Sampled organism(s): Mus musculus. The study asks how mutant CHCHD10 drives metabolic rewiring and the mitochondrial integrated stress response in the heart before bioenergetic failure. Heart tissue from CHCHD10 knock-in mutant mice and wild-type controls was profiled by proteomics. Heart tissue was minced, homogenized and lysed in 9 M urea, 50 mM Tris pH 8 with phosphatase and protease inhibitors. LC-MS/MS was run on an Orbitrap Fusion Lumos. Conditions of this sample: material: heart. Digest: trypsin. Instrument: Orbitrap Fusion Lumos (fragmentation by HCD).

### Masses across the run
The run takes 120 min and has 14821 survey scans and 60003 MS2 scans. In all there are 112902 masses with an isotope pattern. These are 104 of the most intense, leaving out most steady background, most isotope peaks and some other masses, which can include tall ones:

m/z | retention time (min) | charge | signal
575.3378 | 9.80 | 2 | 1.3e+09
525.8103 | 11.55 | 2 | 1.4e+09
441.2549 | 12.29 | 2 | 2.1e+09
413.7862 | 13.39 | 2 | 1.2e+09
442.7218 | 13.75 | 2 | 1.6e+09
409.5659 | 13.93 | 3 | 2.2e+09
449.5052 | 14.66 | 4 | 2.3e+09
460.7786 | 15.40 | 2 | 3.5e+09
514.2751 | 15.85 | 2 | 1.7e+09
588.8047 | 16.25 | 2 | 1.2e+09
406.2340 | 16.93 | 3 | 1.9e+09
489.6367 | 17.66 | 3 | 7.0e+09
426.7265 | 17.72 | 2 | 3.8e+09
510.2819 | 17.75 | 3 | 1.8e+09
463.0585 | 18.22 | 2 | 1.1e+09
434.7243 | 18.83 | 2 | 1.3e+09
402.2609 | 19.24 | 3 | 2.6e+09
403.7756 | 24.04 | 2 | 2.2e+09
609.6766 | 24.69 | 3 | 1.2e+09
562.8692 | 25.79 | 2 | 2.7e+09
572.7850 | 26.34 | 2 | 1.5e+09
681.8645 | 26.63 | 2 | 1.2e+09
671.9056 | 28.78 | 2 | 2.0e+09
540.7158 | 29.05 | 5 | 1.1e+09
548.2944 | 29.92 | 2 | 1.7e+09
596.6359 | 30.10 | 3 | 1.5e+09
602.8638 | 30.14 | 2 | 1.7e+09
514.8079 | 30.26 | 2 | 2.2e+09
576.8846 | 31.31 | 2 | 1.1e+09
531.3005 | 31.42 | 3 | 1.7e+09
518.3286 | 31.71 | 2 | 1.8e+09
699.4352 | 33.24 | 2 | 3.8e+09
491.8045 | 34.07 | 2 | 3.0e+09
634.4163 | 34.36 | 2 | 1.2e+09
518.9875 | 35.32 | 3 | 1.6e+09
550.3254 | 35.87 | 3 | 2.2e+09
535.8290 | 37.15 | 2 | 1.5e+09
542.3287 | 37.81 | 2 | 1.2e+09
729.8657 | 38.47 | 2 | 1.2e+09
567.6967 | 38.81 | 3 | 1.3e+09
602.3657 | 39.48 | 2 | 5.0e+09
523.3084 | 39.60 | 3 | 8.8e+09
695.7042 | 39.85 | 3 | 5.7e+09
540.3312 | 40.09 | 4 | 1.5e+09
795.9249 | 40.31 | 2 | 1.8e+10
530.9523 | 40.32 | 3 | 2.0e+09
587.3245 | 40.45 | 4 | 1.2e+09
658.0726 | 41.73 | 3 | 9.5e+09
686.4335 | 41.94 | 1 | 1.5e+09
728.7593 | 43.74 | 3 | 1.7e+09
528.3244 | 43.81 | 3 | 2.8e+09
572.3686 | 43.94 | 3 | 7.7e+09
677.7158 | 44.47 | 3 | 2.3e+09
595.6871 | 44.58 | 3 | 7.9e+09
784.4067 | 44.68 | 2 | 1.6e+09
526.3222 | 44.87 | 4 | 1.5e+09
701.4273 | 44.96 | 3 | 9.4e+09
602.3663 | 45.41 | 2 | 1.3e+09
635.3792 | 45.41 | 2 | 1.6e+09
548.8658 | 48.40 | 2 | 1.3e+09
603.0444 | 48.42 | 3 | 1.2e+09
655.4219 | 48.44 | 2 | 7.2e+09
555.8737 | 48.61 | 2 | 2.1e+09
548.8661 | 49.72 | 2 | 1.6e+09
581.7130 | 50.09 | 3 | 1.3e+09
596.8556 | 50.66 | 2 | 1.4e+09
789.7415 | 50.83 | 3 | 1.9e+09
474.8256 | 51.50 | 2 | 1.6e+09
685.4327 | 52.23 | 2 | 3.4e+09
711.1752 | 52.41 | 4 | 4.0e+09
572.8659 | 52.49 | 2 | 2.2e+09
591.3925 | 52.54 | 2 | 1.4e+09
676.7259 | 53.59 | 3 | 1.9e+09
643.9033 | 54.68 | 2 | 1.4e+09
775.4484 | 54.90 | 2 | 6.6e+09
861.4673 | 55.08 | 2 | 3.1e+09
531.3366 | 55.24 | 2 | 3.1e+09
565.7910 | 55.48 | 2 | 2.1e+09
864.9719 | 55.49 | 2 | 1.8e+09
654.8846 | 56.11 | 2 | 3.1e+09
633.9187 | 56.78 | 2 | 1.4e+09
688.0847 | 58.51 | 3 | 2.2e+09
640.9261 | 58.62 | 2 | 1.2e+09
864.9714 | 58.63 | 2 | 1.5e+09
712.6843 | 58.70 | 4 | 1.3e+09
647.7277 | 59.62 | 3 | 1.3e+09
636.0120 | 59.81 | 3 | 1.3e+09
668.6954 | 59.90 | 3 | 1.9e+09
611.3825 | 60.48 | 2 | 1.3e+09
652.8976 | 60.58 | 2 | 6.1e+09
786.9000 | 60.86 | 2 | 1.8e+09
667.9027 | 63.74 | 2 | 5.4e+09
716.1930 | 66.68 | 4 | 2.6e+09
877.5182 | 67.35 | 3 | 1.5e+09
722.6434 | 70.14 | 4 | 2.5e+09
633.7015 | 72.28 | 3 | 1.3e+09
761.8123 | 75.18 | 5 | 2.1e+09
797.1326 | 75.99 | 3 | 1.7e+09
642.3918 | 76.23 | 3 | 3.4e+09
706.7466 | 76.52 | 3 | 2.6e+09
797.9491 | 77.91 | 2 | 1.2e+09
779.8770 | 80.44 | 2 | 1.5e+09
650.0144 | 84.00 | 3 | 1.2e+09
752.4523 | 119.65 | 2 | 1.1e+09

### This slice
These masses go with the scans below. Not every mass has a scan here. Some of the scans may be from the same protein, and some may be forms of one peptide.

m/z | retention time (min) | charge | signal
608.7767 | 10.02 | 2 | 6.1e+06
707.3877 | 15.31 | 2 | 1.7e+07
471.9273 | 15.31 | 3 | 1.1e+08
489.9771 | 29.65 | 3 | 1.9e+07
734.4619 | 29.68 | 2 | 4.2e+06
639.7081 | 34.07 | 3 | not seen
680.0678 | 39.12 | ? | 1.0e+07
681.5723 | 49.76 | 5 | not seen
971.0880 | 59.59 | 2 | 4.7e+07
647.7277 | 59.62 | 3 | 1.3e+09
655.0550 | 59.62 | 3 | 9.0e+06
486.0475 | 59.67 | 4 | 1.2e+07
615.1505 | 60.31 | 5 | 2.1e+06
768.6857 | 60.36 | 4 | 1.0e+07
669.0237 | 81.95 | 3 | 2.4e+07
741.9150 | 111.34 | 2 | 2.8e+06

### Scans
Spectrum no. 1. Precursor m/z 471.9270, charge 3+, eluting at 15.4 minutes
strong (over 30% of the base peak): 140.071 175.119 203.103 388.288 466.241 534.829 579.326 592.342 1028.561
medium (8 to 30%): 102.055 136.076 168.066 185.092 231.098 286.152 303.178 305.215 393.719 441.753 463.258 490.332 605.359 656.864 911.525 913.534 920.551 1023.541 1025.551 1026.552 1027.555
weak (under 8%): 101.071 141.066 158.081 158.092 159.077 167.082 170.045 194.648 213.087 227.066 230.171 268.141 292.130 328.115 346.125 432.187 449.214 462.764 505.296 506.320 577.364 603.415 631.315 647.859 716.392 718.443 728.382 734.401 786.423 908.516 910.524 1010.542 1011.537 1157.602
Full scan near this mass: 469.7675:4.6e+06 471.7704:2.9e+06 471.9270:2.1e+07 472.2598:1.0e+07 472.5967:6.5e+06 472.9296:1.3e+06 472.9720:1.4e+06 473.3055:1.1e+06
ID: TEDGK(tmtpro)IYQR, probability 99%
Explained peaks:
175.12 → y1
303.18 → y2
466.24 → y3
579.33 → y4
506.32 → y5(2+)
534.83 → y6(2+)
592.34 → y7(2+)
656.86 → y8(2+)
231.10 → b2
346.13 → b3
158.09 → y1-NH3
286.15 → y2-NH3
449.21 → y3-NH3
647.86 → y8-H2O(2+)
213.09 → b2-H2O
328.12 → b3-H2O
203.10 → a2
292.13 → int(YQ)
490.33 → int(GK(tmtpro))
603.42 → int(GK(tmtpro)I)
605.36 → int(DGK(tmtpro))
718.44 → int(DGK(tmtpro)I)
734.40 → int(EDGK(tmtpro))
101.07 → Imm-Q
102.06 → Imm-E
136.08 → Imm-Y
305.22 → tag ion

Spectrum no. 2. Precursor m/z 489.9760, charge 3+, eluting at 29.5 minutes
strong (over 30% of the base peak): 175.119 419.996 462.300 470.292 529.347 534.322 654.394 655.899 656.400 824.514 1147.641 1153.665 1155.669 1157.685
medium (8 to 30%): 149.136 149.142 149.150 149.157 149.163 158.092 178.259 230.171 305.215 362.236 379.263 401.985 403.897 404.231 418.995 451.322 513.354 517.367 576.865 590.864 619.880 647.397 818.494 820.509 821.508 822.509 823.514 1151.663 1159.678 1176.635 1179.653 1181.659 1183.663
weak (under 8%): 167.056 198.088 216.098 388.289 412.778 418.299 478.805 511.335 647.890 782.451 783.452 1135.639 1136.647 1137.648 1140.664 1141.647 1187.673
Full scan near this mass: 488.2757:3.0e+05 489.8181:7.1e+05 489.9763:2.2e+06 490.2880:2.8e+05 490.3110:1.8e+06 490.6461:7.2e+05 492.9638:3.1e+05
ID: (tmtpro)-SK(tmtpro)DQLIR, probability 98%
Explained peaks:
175.12 → y1
529.35 → y4
412.78 → b2(2+)
470.29 → b3(2+)
534.32 → b4(2+)
590.86 → b5(2+)
158.09 → y1-NH3
511.34 → y4-H2O
305.22 → tag ion

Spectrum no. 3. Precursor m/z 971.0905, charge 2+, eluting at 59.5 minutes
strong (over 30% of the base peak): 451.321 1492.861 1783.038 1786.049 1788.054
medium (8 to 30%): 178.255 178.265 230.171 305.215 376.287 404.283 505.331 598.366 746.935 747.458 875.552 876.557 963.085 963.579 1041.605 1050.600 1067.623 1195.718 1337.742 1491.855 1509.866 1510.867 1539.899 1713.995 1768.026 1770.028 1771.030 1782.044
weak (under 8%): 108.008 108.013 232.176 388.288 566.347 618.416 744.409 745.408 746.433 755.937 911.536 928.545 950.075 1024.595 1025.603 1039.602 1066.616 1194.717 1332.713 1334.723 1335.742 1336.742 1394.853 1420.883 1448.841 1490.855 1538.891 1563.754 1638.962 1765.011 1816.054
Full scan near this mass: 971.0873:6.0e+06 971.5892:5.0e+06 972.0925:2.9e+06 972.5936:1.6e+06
ID: (tmtpro)-VTLEYRPVIDK(tmtpro), probability 99%
Explained peaks:
451.32 → y1
566.35 → y2
875.55 → y5
1194.72 → y7
404.28 → b1
505.33 → b2
618.42 → b3
747.46 → b4
1066.62 → b6
1490.86 → b10
376.29 → a1
305.22 → tag ion
876.56 → y5+i

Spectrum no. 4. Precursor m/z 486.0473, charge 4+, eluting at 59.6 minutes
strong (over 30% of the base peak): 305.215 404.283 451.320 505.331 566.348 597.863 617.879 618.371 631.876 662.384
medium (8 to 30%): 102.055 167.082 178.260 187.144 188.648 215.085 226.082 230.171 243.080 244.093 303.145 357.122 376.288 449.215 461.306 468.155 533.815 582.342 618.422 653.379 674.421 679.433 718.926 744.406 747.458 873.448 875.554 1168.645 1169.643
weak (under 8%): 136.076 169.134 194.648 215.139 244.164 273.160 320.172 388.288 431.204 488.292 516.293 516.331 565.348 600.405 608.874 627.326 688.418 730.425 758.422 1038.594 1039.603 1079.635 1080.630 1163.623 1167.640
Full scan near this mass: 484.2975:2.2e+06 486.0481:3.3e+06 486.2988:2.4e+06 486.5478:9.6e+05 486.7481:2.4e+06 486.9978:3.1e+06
The same neutral mass as scan 3, in a different charge state and at about the same time. The peaks in common include scan 3's b1, b2, b4, y1, y2 and y5.
ID: (tmtpro)-VTLEYRPVIDK(tmtpro), probability 99%
Explained peaks:
451.32 → y1
566.35 → y2
679.43 → y3
875.55 → y5
516.33 → y6(2+)
597.86 → y7(2+)
662.38 → y8(2+)
718.93 → y9(2+)
404.28 → b1
505.33 → b2
747.46 → b4
533.82 → b6(2+)
582.34 → b7(2+)
631.88 → b8(2+)
688.42 → b9(2+)
653.38 → y8-H2O(2+)
600.41 → b3-H2O
376.29 → a1
187.14 → int(TL-CO)
215.14 → int(TL)
320.17 → int(YR)
431.20 → int(EYR-H2O)
449.22 → int(EYR)
516.29 → int(YRPV)
102.06 → Imm-E
136.08 → Imm-Y
305.22 → tag ion

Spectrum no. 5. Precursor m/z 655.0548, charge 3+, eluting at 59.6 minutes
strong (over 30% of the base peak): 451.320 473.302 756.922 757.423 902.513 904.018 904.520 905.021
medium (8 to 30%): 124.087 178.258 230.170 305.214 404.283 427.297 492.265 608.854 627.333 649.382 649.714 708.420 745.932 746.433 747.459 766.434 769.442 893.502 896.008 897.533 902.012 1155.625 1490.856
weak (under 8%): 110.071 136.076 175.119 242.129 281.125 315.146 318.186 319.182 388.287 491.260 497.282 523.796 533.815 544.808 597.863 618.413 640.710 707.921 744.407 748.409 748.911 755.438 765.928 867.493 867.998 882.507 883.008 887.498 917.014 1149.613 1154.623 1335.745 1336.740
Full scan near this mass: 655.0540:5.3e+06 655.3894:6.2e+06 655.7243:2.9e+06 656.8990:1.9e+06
ID: (tmtpro)-VTLEYRPVIDK(tmtpro), carrying a sodium ion in place of a proton (+21.982 Da) at an undetermined site, probability 35%
Explained peaks:
451.32 → y1
597.86 → y7(2+)
404.28 → b1
618.41 → b3
769.44 → b4
544.81 → b6(2+)
756.92 → b10(2+)
748.41 → b10-NH3(2+)
649.38 → precursor-NH3(3+)
136.08 → Imm-Y
305.21 → tag ion
649.71 → precursor-NH3(3+)+i
748.91 → b10-NH3(2+)+i
757.42 → b10(2+)+i

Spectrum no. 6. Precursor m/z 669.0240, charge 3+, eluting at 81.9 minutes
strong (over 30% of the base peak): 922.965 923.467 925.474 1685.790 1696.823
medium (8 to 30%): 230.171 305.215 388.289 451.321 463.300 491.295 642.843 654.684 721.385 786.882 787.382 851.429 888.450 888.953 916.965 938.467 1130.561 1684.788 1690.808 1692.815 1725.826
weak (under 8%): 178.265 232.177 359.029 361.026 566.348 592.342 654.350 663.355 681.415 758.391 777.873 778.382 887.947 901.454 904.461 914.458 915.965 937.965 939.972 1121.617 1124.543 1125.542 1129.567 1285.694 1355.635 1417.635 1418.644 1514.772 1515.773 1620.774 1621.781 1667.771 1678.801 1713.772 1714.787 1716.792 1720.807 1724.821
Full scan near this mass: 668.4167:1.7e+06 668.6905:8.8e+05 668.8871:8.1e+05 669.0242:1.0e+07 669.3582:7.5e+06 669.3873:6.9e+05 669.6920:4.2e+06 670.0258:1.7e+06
ID: not identified

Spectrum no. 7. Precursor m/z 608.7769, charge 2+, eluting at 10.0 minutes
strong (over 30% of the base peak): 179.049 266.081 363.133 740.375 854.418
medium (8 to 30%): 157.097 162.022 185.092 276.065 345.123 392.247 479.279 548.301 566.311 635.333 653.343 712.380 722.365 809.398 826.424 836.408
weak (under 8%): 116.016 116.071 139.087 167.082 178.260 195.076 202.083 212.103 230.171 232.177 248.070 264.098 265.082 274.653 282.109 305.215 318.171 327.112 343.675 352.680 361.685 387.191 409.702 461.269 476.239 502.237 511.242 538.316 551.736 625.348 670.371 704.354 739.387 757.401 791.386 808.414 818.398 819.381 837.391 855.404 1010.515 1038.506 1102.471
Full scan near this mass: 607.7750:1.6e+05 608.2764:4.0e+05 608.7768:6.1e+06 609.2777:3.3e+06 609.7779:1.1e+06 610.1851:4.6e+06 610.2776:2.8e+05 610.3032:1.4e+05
ID: (tmtpro)-SSSSSNPSC(cam), probability 99%
Explained peaks:
179.05 → y1
266.08 → y2
363.13 → y3
392.25 → b1
479.28 → b2
566.31 → b3
653.34 → b4
740.38 → b5
854.42 → b6
1038.51 → b8
248.07 → y2-H2O
345.12 → y3-H2O
461.27 → b2-H2O
548.30 → b3-H2O
635.33 → b4-H2O
722.37 → b5-H2O
836.41 → b6-H2O
837.39 → b6-NH3
538.32 → a3
625.35 → a4
712.38 → a5
826.42 → a6
1010.52 → a8
157.10 → int(PS-CO)
167.08 → int(PS-H2O)
185.09 → int(PS)
202.08 → int(SN)
212.10 → int(NP)
305.22 → tag ion

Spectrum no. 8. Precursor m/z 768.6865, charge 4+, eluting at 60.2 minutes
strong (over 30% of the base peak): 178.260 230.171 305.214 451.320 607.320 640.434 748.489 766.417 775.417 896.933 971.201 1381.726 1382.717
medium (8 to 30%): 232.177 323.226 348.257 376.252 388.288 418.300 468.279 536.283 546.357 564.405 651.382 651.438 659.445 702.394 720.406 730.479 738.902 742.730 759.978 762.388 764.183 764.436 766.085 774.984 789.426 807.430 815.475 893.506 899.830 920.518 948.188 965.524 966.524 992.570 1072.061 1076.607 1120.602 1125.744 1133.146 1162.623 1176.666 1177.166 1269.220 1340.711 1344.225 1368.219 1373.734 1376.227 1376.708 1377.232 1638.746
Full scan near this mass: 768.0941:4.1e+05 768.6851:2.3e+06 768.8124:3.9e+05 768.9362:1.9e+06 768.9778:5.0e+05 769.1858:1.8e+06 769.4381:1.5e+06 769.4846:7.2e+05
ID: (tmtpro)-AC(cam)ALSIAESC(cam)RPGDK(tmtpro)VPSIK(tmtpro), probability 99%
Explained peaks:
451.32 → y1
564.41 → y2
651.44 → y3
748.49 → y4
640.43 → y6(2+)
774.98 → y9(2+)
651.38 → y12(3+)
1076.61 → y14(2+)
1133.15 → y15(2+)
1176.67 → y16(2+)
376.25 → b1
536.28 → b2
607.32 → b3
720.41 → b4
807.43 → b5
920.52 → b6
1120.60 → b8
762.39 → b11(2+)
896.93 → b14(2+)
1162.62 → b16(2+)
775.42 → b16(3+)
730.48 → y4-H2O
702.39 → b4-H2O
789.43 → b5-H2O
348.26 → a1
764.18 → precursor-H2O(4+)
764.44 → precursor-NH3(4+)
305.21 → tag ion
1177.17 → y16(2+)+i

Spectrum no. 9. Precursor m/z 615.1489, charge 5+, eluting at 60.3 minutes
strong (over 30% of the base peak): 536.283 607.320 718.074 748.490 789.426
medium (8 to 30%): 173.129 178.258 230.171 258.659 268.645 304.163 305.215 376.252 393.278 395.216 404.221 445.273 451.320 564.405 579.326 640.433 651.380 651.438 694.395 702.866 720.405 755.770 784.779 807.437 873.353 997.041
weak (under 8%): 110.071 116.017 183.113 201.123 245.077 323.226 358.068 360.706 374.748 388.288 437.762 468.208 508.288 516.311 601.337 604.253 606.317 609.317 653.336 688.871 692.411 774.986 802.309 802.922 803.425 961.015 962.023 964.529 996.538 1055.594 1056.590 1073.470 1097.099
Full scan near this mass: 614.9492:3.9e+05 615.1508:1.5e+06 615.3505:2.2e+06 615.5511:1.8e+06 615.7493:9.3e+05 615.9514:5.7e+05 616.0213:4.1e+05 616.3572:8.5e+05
Same neutral mass as scan 8, in a different charge state and at about the same time. Recurring here: scan 8's b5, y1, y2, y3, y4, y6(2+), y9(2+) and y12(3+).
ID: (tmtpro)-AC(cam)ALSIAESC(cam)RPGDK(tmtpro)VPSIK(tmtpro), probability 99%
Explained peaks:
451.32 → y1
564.41 → y2
651.44 → y3
748.49 → y4
374.75 → y4(2+)
640.43 → y6(2+)
774.99 → y9(2+)
651.38 → y12(3+)
694.40 → y13(3+)
718.07 → y14(3+)
755.77 → y15(3+)
784.78 → y16(3+)
376.25 → b1
536.28 → b2
607.32 → b3
720.41 → b4
807.44 → b5
789.43 → b5-H2O
508.29 → a2
579.33 → a3
692.41 → a4
173.13 → int(LS-CO)
183.11 → int(LS-H2O)
201.12 → int(LS)
305.22 → tag ion

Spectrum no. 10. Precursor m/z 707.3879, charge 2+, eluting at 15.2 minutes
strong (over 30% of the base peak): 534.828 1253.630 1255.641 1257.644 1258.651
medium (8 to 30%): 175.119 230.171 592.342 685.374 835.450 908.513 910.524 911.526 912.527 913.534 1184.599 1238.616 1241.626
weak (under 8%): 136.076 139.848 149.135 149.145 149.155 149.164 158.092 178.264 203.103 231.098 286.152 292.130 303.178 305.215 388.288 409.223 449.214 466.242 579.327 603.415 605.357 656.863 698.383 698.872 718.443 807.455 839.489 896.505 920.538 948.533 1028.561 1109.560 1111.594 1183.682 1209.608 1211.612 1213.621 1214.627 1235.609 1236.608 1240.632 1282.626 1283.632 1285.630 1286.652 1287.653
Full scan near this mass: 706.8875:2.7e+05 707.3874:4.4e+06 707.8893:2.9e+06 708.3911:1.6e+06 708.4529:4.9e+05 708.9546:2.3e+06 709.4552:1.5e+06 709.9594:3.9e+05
Same neutral mass as scan 1, at another charge and at about the same time. Shared peaks include that scan's b2, y1, y2, y3, y4, y6(2+), y7(2+) and y8(2+).
ID: TEDGK(tmtpro)IYQR, probability 99%
Explained peaks:
175.12 → y1
303.18 → y2
466.24 → y3
579.33 → y4
534.83 → y6(2+)
1183.68 → y7
592.34 → y7(2+)
656.86 → y8(2+)
231.10 → b2
835.45 → b5
948.53 → b6
1111.59 → b7
158.09 → y1-NH3
286.15 → y2-NH3
449.21 → y3-NH3
409.22 → b5-H2O(2+)
203.10 → a2
807.46 → a5
920.54 → a6
698.38 → precursor-H2O(2+)
698.87 → precursor-NH3(2+)
603.42 → int(GK(tmtpro)I)
605.36 → int(DGK(tmtpro))
718.44 → int(DGK(tmtpro)I)
136.08 → Imm-Y
305.22 → tag ion

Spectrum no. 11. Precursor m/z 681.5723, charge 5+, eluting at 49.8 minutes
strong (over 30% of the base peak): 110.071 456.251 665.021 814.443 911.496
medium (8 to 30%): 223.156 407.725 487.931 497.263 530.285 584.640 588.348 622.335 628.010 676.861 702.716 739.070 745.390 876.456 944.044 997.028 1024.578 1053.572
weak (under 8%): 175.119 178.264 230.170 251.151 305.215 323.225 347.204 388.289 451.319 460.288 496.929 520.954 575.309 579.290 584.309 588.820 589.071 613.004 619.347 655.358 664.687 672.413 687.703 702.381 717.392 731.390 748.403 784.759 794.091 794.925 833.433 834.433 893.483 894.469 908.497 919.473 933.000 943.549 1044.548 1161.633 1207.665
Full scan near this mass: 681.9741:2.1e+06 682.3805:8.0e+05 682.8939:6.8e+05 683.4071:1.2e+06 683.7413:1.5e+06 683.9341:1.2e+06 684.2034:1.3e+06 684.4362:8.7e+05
ID: (tmtpro)-GC(cam)GPEK(tmtpro)DHVYLQLHHLPPEQLATR, probability 99%
Explained peaks:
175.12 → y1
347.20 → y3
460.29 → y4
588.35 → y5
717.39 → y6
814.44 → y7
407.73 → y7(2+)
911.50 → y8
456.25 → y8(2+)
1024.58 → y9
1161.63 → y10
908.50 → y15(2+)
579.29 → b3
619.35 → b6(2+)
676.86 → b7(2+)
745.39 → b8(2+)
497.26 → b8(3+)
794.93 → b9(2+)
530.29 → b9(3+)
876.46 → b10(2+)
584.64 → b10(3+)
933.00 → b11(2+)
622.34 → b11(3+)
997.03 → b12(2+)
665.02 → b12(3+)
1053.57 → b13(2+)
702.72 → b13(3+)
748.40 → b14(3+)
794.09 → b15(3+)
893.48 → y8-H2O
894.47 → y8-NH3
223.16 → int(LH-CO)
251.15 → int(LH)
110.07 → Imm-H
305.22 → tag ion

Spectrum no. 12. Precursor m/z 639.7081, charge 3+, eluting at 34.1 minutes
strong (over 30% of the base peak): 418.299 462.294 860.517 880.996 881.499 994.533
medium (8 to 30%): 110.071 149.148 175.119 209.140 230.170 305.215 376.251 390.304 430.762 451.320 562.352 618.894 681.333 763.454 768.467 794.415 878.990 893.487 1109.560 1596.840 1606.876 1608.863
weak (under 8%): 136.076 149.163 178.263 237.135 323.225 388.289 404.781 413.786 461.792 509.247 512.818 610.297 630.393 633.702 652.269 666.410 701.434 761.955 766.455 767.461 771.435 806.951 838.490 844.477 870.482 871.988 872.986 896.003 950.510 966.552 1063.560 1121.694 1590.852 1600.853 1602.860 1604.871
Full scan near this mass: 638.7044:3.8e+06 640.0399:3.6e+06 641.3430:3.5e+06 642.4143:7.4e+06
ID: (tmtpro)-AK(tmtpro)N(deam)TVIATGGYGR, probability 99%
Explained peaks:
175.12 → y1
509.25 → y5
610.30 → y6
681.33 → y7
794.42 → y8
893.49 → y9
994.53 → y10
1109.56 → y11
771.44 → y12(2+)
376.25 → b1
404.78 → b2(2+)
462.29 → b3(2+)
512.82 → b4(2+)
562.35 → b5(2+)
618.89 → b6(2+)
761.96 → b10(2+)
633.70 → precursor-H2O(3+)
136.08 → Imm-Y
305.22 → tag ion

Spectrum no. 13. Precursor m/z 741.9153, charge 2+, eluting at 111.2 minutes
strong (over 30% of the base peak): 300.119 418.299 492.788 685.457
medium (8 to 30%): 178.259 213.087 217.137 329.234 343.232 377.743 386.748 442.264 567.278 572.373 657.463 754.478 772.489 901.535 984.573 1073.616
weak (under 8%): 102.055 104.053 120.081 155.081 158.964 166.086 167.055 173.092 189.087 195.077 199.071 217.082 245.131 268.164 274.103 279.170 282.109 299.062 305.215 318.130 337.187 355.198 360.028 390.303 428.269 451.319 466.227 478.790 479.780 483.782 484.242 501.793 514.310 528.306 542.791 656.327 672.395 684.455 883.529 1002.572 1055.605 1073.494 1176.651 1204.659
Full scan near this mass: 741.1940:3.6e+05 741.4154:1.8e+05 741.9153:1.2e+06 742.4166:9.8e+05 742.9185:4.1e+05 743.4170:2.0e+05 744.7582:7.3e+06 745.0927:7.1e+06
ID: (tmtpro)-LPGISETAMIF, probability 99%
Explained peaks:
166.09 → y1
279.17 → y2
418.30 → b1
572.37 → b3
685.46 → b4
772.49 → b5
901.54 → b6
1002.57 → b7
1073.62 → b8
1204.66 → b9
754.48 → b5-H2O
883.53 → b6-H2O
984.57 → b7-H2O
1055.61 → b8-H2O
390.30 → a1
657.46 → a4
155.08 → int(PG)
173.09 → int(TA)
189.09 → int(SE-CO)
199.07 → int(SE-H2O)
217.08 → int(SE)
217.14 → int(MI-CO)
245.13 → int(MI)
268.16 → int(PGI)
300.12 → int(SET-H2O)
318.13 → int(SET)
355.20 → int(PGIS)
484.24 → int(PGISE)
102.06 → Imm-E
104.05 → Imm-M
120.08 → Imm-F
305.22 → tag ion

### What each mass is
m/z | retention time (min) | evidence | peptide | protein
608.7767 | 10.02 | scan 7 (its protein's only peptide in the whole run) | (tmtpro)-SSSSSNPSC(cam) | Perm1 (rests on one peptide)
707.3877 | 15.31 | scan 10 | TEDGK(tmtpro)IYQR | Sdha
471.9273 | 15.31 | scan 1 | TEDGK(tmtpro)IYQR | Sdha
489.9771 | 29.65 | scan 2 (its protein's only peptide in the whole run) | (tmtpro)-SK(tmtpro)DQLIR | Atpaf2 (rests on one peptide)
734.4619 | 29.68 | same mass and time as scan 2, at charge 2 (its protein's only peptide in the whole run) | (tmtpro)-SK(tmtpro)DQLIR | Atpaf2 (rests on one peptide)
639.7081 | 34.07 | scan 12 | (tmtpro)-AK(tmtpro)N(deam)TVIATGGYGR | Sdha
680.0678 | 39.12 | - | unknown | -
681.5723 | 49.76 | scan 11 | (tmtpro)-GC(cam)GPEK(tmtpro)DHVYLQLHHLPPEQLATR | Sdha
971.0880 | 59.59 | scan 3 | (tmtpro)-VTLEYRPVIDK(tmtpro) | Sdha
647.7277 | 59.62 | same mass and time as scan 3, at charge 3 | (tmtpro)-VTLEYRPVIDK(tmtpro) | Sdha
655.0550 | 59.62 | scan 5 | (tmtpro)-VTLEYRPVIDK(tmtpro) with a sodium ion in place of a proton (+21.982 Da); the site is not settled (only a guess) | Sdha, if the peptide is right
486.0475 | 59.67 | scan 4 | (tmtpro)-VTLEYRPVIDK(tmtpro) | Sdha
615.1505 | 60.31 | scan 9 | (tmtpro)-AC(cam)ALSIAESC(cam)RPGDK(tmtpro)VPSIK(tmtpro) | Sdha
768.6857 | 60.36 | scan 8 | (tmtpro)-AC(cam)ALSIAESC(cam)RPGDK(tmtpro)VPSIK(tmtpro) | Sdha
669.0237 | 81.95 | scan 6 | unknown | -
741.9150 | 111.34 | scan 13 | (tmtpro)-LPGISETAMIF | Sdha

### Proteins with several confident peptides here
- Scans 1, 3, 4, 8, 9, 10, 11, 12 and 13: 6 peptides of Succinate dehydrogenase [ubiquinone] flavoprotein subunit, mitochondrial (Sdha, Q8K2B3). These scans cover residues 163-171, 249-261, 356-390, 466-485 and 637-647 of its 664 residues. Scan 5 may belong here too.